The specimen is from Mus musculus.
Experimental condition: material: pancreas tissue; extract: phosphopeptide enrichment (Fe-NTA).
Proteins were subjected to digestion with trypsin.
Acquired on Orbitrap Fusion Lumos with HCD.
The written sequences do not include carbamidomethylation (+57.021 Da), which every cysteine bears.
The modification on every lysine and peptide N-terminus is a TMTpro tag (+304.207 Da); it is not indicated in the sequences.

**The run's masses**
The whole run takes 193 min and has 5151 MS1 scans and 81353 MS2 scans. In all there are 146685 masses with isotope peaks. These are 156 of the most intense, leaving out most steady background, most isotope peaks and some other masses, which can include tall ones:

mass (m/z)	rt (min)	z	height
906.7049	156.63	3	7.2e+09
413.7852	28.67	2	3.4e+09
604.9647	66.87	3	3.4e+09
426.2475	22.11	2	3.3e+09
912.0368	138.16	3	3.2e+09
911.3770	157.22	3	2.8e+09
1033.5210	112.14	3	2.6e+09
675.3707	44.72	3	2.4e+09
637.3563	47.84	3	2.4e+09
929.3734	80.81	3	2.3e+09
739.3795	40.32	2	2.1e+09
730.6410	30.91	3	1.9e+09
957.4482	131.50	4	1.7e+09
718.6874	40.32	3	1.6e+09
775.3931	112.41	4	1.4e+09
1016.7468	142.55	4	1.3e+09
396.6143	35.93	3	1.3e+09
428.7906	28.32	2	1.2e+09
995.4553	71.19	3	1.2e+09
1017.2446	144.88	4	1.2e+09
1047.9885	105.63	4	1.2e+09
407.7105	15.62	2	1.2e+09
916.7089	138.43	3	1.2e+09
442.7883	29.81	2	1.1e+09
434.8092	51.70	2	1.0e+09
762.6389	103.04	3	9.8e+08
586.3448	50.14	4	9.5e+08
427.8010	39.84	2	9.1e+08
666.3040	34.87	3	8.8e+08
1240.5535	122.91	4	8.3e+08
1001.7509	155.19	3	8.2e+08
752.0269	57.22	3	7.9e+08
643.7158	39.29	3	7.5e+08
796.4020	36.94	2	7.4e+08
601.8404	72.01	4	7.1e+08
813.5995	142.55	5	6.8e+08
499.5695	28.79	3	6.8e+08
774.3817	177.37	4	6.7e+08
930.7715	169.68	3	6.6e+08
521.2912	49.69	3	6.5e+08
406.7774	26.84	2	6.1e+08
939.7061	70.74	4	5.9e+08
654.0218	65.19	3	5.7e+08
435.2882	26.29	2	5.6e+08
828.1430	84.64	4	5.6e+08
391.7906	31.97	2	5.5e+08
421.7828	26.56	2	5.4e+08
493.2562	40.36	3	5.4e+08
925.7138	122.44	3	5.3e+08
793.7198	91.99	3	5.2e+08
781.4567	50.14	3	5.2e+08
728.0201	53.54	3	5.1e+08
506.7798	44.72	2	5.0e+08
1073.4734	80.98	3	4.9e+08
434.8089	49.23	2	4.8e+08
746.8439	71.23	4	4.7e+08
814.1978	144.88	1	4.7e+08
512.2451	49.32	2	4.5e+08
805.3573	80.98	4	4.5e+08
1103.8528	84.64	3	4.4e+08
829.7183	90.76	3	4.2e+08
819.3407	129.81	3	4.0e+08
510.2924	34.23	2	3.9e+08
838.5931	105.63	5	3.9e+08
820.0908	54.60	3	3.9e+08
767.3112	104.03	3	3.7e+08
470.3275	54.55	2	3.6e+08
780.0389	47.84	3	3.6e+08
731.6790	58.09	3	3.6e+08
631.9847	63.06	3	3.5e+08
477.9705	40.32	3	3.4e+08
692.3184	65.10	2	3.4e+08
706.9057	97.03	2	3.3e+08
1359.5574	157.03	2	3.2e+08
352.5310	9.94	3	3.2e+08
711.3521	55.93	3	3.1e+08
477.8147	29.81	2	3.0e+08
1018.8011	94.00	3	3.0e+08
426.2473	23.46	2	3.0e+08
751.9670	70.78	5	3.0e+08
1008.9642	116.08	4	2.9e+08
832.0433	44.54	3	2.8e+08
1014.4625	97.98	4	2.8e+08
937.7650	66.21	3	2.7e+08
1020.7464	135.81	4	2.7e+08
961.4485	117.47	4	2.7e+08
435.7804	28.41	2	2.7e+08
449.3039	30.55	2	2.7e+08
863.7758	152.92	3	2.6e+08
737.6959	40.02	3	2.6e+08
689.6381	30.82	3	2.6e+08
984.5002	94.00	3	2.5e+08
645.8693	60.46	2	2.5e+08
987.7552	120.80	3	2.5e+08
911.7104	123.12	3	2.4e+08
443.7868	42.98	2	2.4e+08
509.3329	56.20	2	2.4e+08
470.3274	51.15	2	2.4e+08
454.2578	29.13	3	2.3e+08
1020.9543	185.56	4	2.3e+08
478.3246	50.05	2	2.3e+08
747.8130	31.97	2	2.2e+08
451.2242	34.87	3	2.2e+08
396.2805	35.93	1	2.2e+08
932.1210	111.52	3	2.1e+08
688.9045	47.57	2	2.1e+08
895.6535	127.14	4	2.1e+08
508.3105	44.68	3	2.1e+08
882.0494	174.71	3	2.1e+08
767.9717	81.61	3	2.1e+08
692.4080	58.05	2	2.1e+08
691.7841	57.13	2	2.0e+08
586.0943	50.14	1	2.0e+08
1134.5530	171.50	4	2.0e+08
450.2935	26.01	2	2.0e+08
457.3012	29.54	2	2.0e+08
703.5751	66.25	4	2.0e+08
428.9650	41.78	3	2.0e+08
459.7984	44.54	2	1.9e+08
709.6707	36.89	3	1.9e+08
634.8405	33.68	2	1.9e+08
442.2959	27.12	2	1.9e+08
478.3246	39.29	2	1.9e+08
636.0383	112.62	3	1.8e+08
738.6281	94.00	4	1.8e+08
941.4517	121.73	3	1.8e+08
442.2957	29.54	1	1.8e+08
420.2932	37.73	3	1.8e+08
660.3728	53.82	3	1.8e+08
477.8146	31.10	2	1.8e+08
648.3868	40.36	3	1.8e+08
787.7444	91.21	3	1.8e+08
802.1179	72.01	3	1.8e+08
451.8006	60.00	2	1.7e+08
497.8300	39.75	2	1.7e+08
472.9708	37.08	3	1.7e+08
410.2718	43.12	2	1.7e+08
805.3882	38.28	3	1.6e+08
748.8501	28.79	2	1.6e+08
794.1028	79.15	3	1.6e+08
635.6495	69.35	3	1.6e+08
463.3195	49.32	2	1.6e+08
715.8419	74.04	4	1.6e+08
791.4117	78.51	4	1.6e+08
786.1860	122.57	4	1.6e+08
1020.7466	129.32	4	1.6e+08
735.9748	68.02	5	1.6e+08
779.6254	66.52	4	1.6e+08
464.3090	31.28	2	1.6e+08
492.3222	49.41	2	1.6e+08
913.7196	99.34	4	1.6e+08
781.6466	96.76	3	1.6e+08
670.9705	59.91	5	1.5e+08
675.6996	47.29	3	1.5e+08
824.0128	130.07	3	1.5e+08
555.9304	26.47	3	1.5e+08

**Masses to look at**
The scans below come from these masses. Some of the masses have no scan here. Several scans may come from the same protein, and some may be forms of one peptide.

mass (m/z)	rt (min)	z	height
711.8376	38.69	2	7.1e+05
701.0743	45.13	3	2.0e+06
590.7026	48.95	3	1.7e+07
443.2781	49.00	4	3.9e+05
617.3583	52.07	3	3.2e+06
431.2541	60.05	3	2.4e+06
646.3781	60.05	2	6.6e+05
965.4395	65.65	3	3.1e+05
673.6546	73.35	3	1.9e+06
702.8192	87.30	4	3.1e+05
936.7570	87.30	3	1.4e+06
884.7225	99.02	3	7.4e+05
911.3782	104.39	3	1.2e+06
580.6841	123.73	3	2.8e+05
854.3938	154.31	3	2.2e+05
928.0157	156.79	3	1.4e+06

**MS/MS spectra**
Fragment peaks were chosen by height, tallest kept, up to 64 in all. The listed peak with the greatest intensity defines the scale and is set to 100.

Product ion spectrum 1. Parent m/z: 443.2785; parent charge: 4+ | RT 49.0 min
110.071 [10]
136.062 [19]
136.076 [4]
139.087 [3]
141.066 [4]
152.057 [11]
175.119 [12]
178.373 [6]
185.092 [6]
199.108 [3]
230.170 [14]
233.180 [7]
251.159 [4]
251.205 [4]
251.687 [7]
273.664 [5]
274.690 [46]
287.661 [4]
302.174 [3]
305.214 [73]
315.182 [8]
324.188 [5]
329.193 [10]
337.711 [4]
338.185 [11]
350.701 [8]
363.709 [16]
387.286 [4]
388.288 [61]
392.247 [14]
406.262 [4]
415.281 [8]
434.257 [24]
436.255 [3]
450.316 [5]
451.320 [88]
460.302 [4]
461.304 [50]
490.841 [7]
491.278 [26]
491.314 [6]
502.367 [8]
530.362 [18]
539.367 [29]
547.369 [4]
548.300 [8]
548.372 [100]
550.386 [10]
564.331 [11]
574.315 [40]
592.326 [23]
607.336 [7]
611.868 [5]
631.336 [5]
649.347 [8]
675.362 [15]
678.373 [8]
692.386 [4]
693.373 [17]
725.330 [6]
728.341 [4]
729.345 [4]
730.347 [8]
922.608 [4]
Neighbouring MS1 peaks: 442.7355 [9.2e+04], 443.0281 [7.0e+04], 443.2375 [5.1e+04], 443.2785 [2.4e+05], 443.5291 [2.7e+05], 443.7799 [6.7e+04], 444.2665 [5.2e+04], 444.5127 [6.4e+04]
Leading candidate: EGTTPKPK [high]
Peaks accounted for: 199.11 int TP | 274.69 y(2)++ | 305.21 cleaved tag | 406.26 a(1) | 434.26 b(1) | 451.32 y(1) | 490.84 y(3)++ | 491.28 b(2) | 530.36 y(2)-H2O | 539.37 y(4)++ | 548.37 y(2) | 564.33 a(3) | 574.32 b(3)-H2O | 592.33 b(3) | 611.87 b(6)++ | 675.36 b(4)-H2O | 693.37 b(4)

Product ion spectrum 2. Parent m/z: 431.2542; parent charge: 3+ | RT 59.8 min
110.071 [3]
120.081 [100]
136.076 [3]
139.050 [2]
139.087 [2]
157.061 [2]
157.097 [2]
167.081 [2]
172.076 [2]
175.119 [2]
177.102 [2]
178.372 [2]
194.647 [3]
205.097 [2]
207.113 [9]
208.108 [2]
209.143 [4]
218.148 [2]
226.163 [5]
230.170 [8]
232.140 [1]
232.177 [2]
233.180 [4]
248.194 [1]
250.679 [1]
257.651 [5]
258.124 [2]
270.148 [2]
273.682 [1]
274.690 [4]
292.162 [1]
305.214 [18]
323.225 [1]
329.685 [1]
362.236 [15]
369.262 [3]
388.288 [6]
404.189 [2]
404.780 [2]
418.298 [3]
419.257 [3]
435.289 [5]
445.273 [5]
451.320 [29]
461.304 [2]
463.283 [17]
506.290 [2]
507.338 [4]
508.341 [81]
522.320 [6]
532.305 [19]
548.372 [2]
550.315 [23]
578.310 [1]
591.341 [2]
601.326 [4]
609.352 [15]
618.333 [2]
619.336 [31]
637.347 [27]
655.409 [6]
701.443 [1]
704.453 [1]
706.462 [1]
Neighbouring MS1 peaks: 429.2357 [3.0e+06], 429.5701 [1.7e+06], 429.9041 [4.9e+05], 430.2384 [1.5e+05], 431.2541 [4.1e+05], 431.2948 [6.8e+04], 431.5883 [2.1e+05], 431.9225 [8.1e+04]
Leading candidate: GTSSFGK [high]
Peaks accounted for: 120.08 imm F | 177.10 int FG-CO | 205.10 int FG | 226.16 y(1)++ | 305.21 cleaved tag | 362.24 b(1) | 435.29 a(2) | 445.27 b(2)-H2O | 451.32 y(1) | 463.28 b(2) | 508.34 y(2) | 522.32 a(3) | 532.31 b(3)-H2O | 550.32 b(3) | 609.35 a(4) | 619.34 b(4)-H2O | 637.35 b(4) | 655.41 y(3)

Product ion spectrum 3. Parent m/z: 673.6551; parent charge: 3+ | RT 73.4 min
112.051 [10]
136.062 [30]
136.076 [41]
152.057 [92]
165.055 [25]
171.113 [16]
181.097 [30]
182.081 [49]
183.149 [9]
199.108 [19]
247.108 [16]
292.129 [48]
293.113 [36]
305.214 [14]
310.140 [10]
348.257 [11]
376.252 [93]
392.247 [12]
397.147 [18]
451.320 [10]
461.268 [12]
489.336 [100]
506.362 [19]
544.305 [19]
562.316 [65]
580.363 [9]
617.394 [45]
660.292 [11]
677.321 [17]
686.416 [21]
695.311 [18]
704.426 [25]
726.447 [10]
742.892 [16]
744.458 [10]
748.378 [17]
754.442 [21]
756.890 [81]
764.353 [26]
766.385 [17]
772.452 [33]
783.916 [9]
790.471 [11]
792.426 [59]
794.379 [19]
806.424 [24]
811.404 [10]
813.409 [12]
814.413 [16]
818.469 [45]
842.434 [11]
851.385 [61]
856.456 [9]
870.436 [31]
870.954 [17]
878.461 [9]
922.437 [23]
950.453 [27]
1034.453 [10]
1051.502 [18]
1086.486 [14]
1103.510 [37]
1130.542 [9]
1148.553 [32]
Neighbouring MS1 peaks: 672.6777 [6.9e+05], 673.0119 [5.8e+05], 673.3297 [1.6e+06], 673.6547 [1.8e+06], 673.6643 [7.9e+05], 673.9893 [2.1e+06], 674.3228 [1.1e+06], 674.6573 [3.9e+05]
Leading candidate: ALQSNPS(+79.97)ERENVQY [high]
Peaks accounted for: 136.08 imm Y | 182.08 y(1) | 292.13 y(2)-H2O | 293.11 y(2)-NH3 | 305.21 cleaved tag | 310.14 y(2) | 348.26 a(1) | 376.25 b(1) | 489.34 b(2) | 617.39 b(3) | 686.42 b(4)-H2O | 704.43 b(4) | 756.89 b(11)-H3PO4++ | 790.47 a(5) | 806.42 b(12)-H3PO4++ | 818.47 b(5) | 1103.51 y(9)-H3PO4

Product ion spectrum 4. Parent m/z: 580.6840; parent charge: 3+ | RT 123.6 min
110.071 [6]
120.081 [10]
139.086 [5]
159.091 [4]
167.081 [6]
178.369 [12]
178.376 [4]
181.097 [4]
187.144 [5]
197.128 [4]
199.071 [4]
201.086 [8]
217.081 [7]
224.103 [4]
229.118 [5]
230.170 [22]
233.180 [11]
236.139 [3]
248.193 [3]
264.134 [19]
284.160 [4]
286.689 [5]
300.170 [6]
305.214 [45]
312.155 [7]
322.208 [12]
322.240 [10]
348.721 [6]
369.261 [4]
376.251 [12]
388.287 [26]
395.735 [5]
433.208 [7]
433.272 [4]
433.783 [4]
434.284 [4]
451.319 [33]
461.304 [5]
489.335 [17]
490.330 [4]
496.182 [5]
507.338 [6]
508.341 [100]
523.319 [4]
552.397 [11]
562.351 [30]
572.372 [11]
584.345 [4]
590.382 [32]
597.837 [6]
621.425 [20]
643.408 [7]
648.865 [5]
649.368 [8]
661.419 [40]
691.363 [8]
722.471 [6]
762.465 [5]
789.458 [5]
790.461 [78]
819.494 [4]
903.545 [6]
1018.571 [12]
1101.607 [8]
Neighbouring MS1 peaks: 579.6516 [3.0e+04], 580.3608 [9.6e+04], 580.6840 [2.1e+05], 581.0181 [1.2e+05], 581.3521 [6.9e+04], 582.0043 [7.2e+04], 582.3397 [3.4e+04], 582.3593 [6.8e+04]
Leading candidate: ALTAELDTLGK [high]
Peaks accounted for: 199.07 int DT-H2O | 201.09 int AE | 217.08 int DT | 229.12 int LD | 305.21 cleaved tag | 376.25 b(1) | 451.32 y(1) | 489.34 b(2) | 490.33 y(2)-H2O | 508.34 y(2) | 572.37 b(3)-H2O | 590.38 b(3) | 621.43 y(3) | 643.41 b(4)-H2O | 661.42 b(4) | 722.47 y(4) | 762.47 a(5) | 790.46 b(5) | 819.49 y(5)-H2O | 903.55 b(6) | 1018.57 b(7) | 1101.61 b(8)-H2O

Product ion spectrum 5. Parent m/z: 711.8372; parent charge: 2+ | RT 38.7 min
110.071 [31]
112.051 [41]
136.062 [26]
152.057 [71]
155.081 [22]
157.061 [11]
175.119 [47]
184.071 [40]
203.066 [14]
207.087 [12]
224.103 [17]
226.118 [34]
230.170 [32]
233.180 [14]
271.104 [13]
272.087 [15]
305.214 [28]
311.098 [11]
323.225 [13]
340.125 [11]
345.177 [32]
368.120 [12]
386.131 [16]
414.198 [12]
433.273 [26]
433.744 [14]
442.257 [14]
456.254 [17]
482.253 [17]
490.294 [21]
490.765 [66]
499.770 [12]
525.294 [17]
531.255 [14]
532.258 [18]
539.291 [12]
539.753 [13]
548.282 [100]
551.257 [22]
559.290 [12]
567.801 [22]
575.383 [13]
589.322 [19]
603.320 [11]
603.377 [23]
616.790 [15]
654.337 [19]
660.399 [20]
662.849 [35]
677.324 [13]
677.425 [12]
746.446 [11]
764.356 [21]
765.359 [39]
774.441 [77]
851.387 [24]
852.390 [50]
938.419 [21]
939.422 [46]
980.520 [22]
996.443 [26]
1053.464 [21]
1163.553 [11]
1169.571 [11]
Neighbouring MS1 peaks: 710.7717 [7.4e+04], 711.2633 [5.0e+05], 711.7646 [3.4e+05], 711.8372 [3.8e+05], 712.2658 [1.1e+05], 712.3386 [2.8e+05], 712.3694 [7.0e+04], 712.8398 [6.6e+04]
Leading candidate: QGLGNHS(+79.97)PGAT [high]
Peaks accounted for: 110.07 imm H | 226.12 int PGA | 305.21 cleaved tag | 345.18 y(4) | 414.20 y(5)-H3PO4 | 433.27 b(1) | 456.25 b(6)++ | 490.29 b(2) | 490.77 b(7)-H3PO4++ | 539.29 b(8)-H3PO4++ | 539.75 b(7)++ | 551.26 y(6)-H3PO4 | 567.80 b(9)-H3PO4++ | 575.38 a(3) | 603.32 b(10)-H3PO4++ | 603.38 b(3) | 616.79 b(9)++ | 660.40 b(4) | 662.85 prec-H3PO4++ | 746.45 a(5) | 774.44 b(5) | 980.52 b(7)-H3PO4

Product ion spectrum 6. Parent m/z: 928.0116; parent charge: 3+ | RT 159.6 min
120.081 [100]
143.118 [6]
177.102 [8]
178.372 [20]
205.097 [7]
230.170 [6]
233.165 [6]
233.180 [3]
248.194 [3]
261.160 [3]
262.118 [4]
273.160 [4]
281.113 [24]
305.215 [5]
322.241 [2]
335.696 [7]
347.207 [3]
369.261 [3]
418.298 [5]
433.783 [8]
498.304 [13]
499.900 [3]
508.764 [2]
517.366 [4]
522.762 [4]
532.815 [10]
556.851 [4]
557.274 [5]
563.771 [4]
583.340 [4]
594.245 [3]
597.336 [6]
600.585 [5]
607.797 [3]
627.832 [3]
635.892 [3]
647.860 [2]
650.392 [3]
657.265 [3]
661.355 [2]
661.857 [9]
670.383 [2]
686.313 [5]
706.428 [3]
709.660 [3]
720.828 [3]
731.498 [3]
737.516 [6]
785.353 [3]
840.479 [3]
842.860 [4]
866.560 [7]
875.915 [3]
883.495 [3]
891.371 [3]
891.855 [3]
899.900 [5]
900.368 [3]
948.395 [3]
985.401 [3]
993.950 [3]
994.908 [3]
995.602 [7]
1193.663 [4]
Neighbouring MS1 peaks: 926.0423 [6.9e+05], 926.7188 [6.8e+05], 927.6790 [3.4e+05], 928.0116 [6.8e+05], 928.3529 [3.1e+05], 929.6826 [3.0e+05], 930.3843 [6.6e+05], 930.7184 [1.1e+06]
Leading candidate: no peptide assigned

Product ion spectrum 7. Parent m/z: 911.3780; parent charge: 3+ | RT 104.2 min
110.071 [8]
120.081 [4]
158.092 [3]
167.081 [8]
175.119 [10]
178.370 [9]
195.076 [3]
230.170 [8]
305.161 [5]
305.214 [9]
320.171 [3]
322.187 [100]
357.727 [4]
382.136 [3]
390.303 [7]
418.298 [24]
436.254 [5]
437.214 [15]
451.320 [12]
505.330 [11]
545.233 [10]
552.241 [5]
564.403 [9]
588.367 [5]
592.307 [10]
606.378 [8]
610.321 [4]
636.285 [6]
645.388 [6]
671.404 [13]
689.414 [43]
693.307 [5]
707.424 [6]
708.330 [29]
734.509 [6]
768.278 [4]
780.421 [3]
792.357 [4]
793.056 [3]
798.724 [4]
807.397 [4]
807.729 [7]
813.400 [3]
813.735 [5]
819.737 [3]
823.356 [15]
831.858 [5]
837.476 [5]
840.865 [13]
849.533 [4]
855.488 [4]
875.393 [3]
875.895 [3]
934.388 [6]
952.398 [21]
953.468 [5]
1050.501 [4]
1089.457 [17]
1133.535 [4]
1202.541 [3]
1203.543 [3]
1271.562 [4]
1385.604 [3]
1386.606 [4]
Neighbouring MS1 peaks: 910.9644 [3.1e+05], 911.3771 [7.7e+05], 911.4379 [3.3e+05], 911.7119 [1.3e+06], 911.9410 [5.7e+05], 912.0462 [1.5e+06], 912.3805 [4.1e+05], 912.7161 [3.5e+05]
Leading candidate: LSTT(+79.97)PS(+79.97)PTNS(+79.97)LHEDGVDDFR [fairly high]
Peaks accounted for: 110.07 imm H | 120.08 imm F | 158.09 y(1)-NH3 | 175.12 y(1) | 305.16 y(2)-NH3 | 305.21 cleaved tag | 322.19 y(2) | 382.14 int HED | 390.30 a(1) | 418.30 b(1) | 437.21 y(3) | 505.33 b(2) | 545.23 y(9)++ | 552.24 y(4) | 588.37 b(3)-H2O | 606.38 b(3) | 636.29 y(11)-H3PO4++ | 689.41 b(4)-H3PO4 | 693.31 y(12)-H3PO4++ | 708.33 y(6) | 792.36 y(14)-H3PO4++ | 823.36 y(7) | 934.39 y(8)-H2O | 952.40 y(8) | 953.47 b(6)-H3PO4 | 1089.46 y(9) | 1202.54 y(10) | 1203.54 y(10) isotope | 1271.56 y(11)-H3PO4 | 1385.60 y(12)-H3PO4 | 1386.61 y(12)-H3PO4 isotope

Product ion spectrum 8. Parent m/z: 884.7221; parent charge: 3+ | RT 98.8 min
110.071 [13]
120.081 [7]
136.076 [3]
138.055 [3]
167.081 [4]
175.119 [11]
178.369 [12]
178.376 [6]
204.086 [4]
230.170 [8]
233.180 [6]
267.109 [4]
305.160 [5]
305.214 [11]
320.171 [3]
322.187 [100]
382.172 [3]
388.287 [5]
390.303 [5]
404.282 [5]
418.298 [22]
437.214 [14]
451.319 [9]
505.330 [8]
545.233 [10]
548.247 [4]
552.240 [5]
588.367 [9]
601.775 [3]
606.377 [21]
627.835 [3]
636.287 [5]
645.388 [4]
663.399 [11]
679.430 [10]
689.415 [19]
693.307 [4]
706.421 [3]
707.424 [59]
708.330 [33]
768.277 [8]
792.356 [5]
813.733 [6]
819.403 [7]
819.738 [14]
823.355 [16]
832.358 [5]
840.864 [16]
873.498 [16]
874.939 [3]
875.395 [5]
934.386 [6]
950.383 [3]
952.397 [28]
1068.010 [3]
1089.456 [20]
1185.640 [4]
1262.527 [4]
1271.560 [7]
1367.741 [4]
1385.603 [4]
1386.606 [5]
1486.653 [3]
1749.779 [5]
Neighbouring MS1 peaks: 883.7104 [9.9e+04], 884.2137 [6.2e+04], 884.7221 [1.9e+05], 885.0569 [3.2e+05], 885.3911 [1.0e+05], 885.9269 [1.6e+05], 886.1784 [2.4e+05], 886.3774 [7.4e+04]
Against scan 7, the neutral mass is about 79.97 Da lighter. The peaks in common include scan 7's y(2), y(3), y(4), y(6), y(7), y(8), y(9) and y(9)++.
Leading candidate: LSTTPS(+79.97)PTNS(+79.97)LHEDGVDDFR [high]
Peaks accounted for: 110.07 imm H | 120.08 imm F | 175.12 y(1) | 267.11 int HE | 305.16 y(2)-NH3 | 305.21 cleaved tag | 322.19 y(2) | 390.30 a(1) | 418.30 b(1) | 437.21 y(3) | 505.33 b(2) | 545.23 y(9)++ | 552.24 y(4) | 588.37 b(3)-H2O | 601.78 y(10)++ | 606.38 b(3) | 636.29 y(11)-H3PO4++ | 679.43 a(4) | 689.42 b(4)-H2O | 693.31 y(12)-H3PO4++ | 707.42 b(4) | 708.33 y(6) | 792.36 y(14)-H3PO4++ | 823.36 y(7) | 873.50 b(6)-H3PO4 | 934.39 y(8)-H2O | 952.40 y(8) | 1089.46 y(9) | 1185.64 b(9)-H3PO4 | 1271.56 y(11)-H3PO4 | 1385.60 y(12)-H3PO4 | 1386.61 y(12)-H3PO4 isotope | 1486.65 y(13)-H3PO4

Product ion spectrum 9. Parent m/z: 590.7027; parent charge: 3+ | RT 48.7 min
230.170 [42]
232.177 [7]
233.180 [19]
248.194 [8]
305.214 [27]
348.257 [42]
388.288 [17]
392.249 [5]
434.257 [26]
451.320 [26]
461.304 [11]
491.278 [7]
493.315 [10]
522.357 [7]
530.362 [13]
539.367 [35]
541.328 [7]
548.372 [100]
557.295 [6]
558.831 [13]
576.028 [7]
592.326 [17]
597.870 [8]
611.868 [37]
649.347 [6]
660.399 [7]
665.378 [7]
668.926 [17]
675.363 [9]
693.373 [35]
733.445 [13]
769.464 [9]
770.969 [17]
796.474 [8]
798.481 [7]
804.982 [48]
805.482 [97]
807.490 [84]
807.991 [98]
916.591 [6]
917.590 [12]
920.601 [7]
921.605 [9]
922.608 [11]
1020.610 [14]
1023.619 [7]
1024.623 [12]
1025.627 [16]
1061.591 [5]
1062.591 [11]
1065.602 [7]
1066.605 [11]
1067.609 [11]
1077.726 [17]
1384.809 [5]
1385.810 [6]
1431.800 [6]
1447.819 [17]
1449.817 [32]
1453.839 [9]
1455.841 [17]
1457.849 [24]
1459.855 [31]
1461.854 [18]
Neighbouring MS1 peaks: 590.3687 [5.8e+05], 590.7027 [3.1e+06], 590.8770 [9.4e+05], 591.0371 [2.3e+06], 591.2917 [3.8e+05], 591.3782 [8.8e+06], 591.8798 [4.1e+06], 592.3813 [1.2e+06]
Same neutral mass as scan 1, at another charge and at about the same time. Shared peaks include that scan's b(1), b(2), b(3), b(4), b(6)++, y(1), y(2) and y(4)++.
Leading candidate: EGTTPKPK [high]
Peaks accounted for: 305.21 cleaved tag | 434.26 b(1) | 451.32 y(1) | 491.28 b(2) | 530.36 y(2)-H2O | 539.37 y(4)++ | 548.37 y(2) | 592.33 b(3) | 611.87 b(6)++ | 660.40 b(7)++ | 665.38 a(4) | 668.93 y(7)++ | 675.36 b(4)-H2O | 693.37 b(4) | 1077.73 y(4)

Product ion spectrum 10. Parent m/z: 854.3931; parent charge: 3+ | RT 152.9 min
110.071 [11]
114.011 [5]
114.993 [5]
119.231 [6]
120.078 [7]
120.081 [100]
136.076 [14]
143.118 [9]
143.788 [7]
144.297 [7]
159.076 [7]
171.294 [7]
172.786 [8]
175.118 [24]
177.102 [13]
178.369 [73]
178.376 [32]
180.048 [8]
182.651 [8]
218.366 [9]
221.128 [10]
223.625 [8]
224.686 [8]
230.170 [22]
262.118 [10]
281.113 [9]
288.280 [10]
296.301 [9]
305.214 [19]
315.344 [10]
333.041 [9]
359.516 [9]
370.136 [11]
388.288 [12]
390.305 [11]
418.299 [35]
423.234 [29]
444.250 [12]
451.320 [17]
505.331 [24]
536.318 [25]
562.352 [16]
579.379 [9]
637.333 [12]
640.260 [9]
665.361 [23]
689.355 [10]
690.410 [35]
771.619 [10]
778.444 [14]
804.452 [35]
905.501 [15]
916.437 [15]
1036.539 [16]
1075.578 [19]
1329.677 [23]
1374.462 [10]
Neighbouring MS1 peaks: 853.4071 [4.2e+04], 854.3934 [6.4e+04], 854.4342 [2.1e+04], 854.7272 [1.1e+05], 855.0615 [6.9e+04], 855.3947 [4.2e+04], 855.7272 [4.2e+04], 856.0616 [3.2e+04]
Leading candidate: LSGQNTMGS(+79.97)QDS(+79.97)LLEITFR [high]
Peaks accounted for: 120.08 imm F | 175.12 y(1) | 305.21 cleaved tag | 390.31 a(1) | 418.30 b(1) | 423.23 y(3) | 505.33 b(2) | 536.32 y(4) | 562.35 b(3) | 665.36 y(5) | 690.41 b(4) | 778.44 y(6) | 804.45 b(5) | 905.50 b(6) | 1036.54 b(7) | 1075.58 y(9)-H3PO4

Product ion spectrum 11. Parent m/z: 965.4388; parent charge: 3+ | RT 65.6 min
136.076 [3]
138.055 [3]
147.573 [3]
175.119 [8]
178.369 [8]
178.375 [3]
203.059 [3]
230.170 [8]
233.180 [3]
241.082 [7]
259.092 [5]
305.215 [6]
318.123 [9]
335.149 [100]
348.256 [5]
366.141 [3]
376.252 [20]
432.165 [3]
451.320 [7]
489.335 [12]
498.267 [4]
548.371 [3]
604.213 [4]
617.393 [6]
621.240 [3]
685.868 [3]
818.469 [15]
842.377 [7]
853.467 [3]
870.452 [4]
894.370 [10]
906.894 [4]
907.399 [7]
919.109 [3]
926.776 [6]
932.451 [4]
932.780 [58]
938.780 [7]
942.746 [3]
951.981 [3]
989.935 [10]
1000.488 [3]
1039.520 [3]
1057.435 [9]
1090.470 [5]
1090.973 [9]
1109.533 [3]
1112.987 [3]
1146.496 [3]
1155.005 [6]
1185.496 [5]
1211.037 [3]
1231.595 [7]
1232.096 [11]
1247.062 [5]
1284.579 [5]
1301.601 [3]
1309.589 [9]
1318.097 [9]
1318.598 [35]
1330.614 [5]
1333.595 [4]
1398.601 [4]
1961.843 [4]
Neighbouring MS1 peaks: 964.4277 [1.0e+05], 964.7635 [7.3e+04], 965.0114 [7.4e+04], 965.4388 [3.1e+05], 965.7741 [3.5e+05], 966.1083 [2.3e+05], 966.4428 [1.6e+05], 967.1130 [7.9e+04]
Relative to scan 3, the neutral mass is about 875.35 Da heavier. The peaks in common include scan 3's b(1), b(2), b(3) and b(5). Shifted by that mass: that scan's y(1) to 1057.44 (y(9) here), y(2) to 1185.50 (y(10) here).
Leading candidate: ALQSNPS(+79.97)ERENVQYSSVNGDCR [high]
Peaks accounted for: 136.08 imm Y | 175.12 y(1) | 305.22 cleaved tag | 318.12 y(2)-NH3 | 335.15 y(2) | 348.26 a(1) | 376.25 b(1) | 432.17 y(3)-H2O | 489.34 b(2) | 604.21 y(5)-NH3 | 617.39 b(3) | 621.24 y(5) | 818.47 b(5) | 842.38 y(14)++ | 870.45 b(13)-H3PO4++ | 894.37 y(8) | 906.89 y(15)++ | 907.40 y(15)++ isotope | 932.78 prec-H3PO4+++ | 951.98 b(14)-H3PO4++ | 989.94 y(17)-H3PO4++ | 1057.44 y(9) | 1090.47 y(19)-H3PO4++ | 1090.97 y(19)-H3PO4++ isotope | 1185.50 y(10) | 1211.04 y(21)-H3PO4++ | 1231.60 b(20)-H3PO4++ | 1232.10 b(20)-H3PO4++ isotope | 1398.60 y(12)

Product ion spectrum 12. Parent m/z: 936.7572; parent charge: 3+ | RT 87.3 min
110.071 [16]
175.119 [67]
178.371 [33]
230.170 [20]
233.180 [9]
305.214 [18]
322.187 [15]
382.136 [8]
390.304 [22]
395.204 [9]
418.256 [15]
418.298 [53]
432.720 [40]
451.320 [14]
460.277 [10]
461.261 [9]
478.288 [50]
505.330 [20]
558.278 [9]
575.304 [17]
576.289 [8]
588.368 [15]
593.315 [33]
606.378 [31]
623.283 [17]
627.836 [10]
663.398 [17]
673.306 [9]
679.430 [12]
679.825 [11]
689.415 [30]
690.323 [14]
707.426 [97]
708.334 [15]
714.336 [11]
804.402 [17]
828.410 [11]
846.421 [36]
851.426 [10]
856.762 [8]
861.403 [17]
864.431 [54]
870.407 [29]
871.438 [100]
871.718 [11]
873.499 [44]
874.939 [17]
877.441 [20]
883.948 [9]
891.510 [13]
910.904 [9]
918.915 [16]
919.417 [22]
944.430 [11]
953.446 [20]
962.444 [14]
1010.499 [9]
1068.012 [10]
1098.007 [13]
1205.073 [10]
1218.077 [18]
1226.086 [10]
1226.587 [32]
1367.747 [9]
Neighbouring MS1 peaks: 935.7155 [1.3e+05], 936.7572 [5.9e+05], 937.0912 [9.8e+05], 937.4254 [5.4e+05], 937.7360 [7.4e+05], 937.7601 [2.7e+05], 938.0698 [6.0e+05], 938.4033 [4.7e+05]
Compared with scan 7, the neutral mass is about 76.14 Da heavier. Shared peaks include scan 7's b(1), b(2), b(3) and y(1).
Leading candidate: LSTTPS(+79.97)PTNS(+79.97)LHEDGVDDFRR [fairly high] or LSTTPSPT(+79.97)NS(+79.97)LHEDGVDDFRR [very low]
Peaks accounted for under the best match: 110.07 imm H | 175.12 y(1) | 305.21 cleaved tag | 382.14 int HED | 390.30 a(1) | 395.20 y(6)-H2O++ | 418.30 b(1) | 432.72 y(7)++ | 460.28 y(3)-H2O | 461.26 y(3)-NH3 | 478.29 y(3) | 505.33 b(2) | 575.30 y(4)-H2O | 576.29 y(4)-NH3 | 588.37 b(3)-H2O | 593.32 y(4) | 606.38 b(3) | 623.28 y(10)++ | 679.43 a(4) | 679.83 y(11)++ | 689.42 b(4)-H2O | 707.43 b(4) | 714.34 y(12)-H3PO4++ | 846.42 y(7)-H2O | 864.43 y(7) | 870.41 y(15)-H3PO4++ | 873.50 b(6)-H3PO4

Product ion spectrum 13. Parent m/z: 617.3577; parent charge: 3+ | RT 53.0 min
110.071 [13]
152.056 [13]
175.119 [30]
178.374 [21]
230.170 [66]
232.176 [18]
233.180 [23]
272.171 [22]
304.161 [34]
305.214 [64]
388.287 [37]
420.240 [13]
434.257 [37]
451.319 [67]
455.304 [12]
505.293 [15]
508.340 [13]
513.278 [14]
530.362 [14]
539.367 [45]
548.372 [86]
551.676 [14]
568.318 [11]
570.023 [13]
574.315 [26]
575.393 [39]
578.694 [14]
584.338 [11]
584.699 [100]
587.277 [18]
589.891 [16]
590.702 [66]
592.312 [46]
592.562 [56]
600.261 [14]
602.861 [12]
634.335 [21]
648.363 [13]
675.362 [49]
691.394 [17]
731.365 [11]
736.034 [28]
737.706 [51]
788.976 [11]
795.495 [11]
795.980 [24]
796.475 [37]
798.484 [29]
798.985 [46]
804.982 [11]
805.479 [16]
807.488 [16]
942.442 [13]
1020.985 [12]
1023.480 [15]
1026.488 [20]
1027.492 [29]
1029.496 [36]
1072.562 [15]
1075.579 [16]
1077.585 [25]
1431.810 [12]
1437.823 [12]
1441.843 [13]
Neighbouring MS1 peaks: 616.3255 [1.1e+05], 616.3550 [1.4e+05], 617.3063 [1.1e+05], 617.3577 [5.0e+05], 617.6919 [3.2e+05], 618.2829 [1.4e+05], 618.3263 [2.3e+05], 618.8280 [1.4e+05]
Against scan 9, this peptide measures about 79.96 Da heavier. Shared peaks include that scan's b(1), y(1), y(2) and y(4)++.
Leading candidate: EGT(+79.97)TPKPK [fairly high] or EGTT(+79.97)PKPK [very low]
Peaks accounted for under the best match: 305.21 cleaved tag | 434.26 b(1) | 451.32 y(1) | 530.36 y(2)-H2O | 539.37 y(4)++ | 548.37 y(2) | 574.32 b(3)-H3PO4 | 584.70 prec-H3PO4+++ | 589.89 y(5)++ | 602.86 b(6)-H3PO4++ | 675.36 b(4)-H3PO4

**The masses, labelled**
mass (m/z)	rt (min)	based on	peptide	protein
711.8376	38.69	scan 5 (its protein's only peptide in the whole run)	QGLGNHS(+79.97)PGAT	Apbb1ip (rests on one peptide)
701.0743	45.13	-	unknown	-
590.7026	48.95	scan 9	EGTTPKPK	Rpl37
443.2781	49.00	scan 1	EGTTPKPK	Rpl37
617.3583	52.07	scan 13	EGT(+79.97)TPKPK (site uncertain)	Rpl37
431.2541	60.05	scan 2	GTSSFGK	Rpl37
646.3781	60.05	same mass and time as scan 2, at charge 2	GTSSFGK	Rpl37
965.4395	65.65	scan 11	ALQSNPS(+79.97)ERENVQYSSVNGDCR	Pvr
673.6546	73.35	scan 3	ALQSNPS(+79.97)ERENVQY	Pvr
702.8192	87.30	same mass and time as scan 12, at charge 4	LSTTPS(+79.97)PTNS(+79.97)LHEDGVDDFRR (site uncertain)	Tox4
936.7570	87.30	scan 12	LSTTPS(+79.97)PTNS(+79.97)LHEDGVDDFRR (site uncertain)	Tox4
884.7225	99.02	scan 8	LSTTPS(+79.97)PTNS(+79.97)LHEDGVDDFR	Tox4
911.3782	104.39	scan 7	LSTT(+79.97)PS(+79.97)PTNS(+79.97)LHEDGVDDFR	Tox4
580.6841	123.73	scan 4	ALTAELDTLGK	Hsd17b13
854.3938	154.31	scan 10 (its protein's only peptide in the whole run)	LSGQNTMGS(+79.97)QDS(+79.97)LLEITFR	Nos1ap (rests on one peptide)
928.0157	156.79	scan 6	unknown	-

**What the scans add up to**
- Scans 1, 2, 9 and 13: 2 peptides of Large ribosomal subunit protein eL37 (Rpl37, Q9D823). These scans cover residues 4-10 and 80-87 of its 97 residues.
- Scans 3 and 11: 2 peptides of Tumor-associated glycoprotein E4 (Pvr, Q60977). These scans cover residues 385-406 of its 415 residues.
- Scans 7, 8 and 12: 2 peptides of TOX high mobility group box family member 4 (Tox4, Q8BU11). These scans cover residues 173-193 of its 619 residues.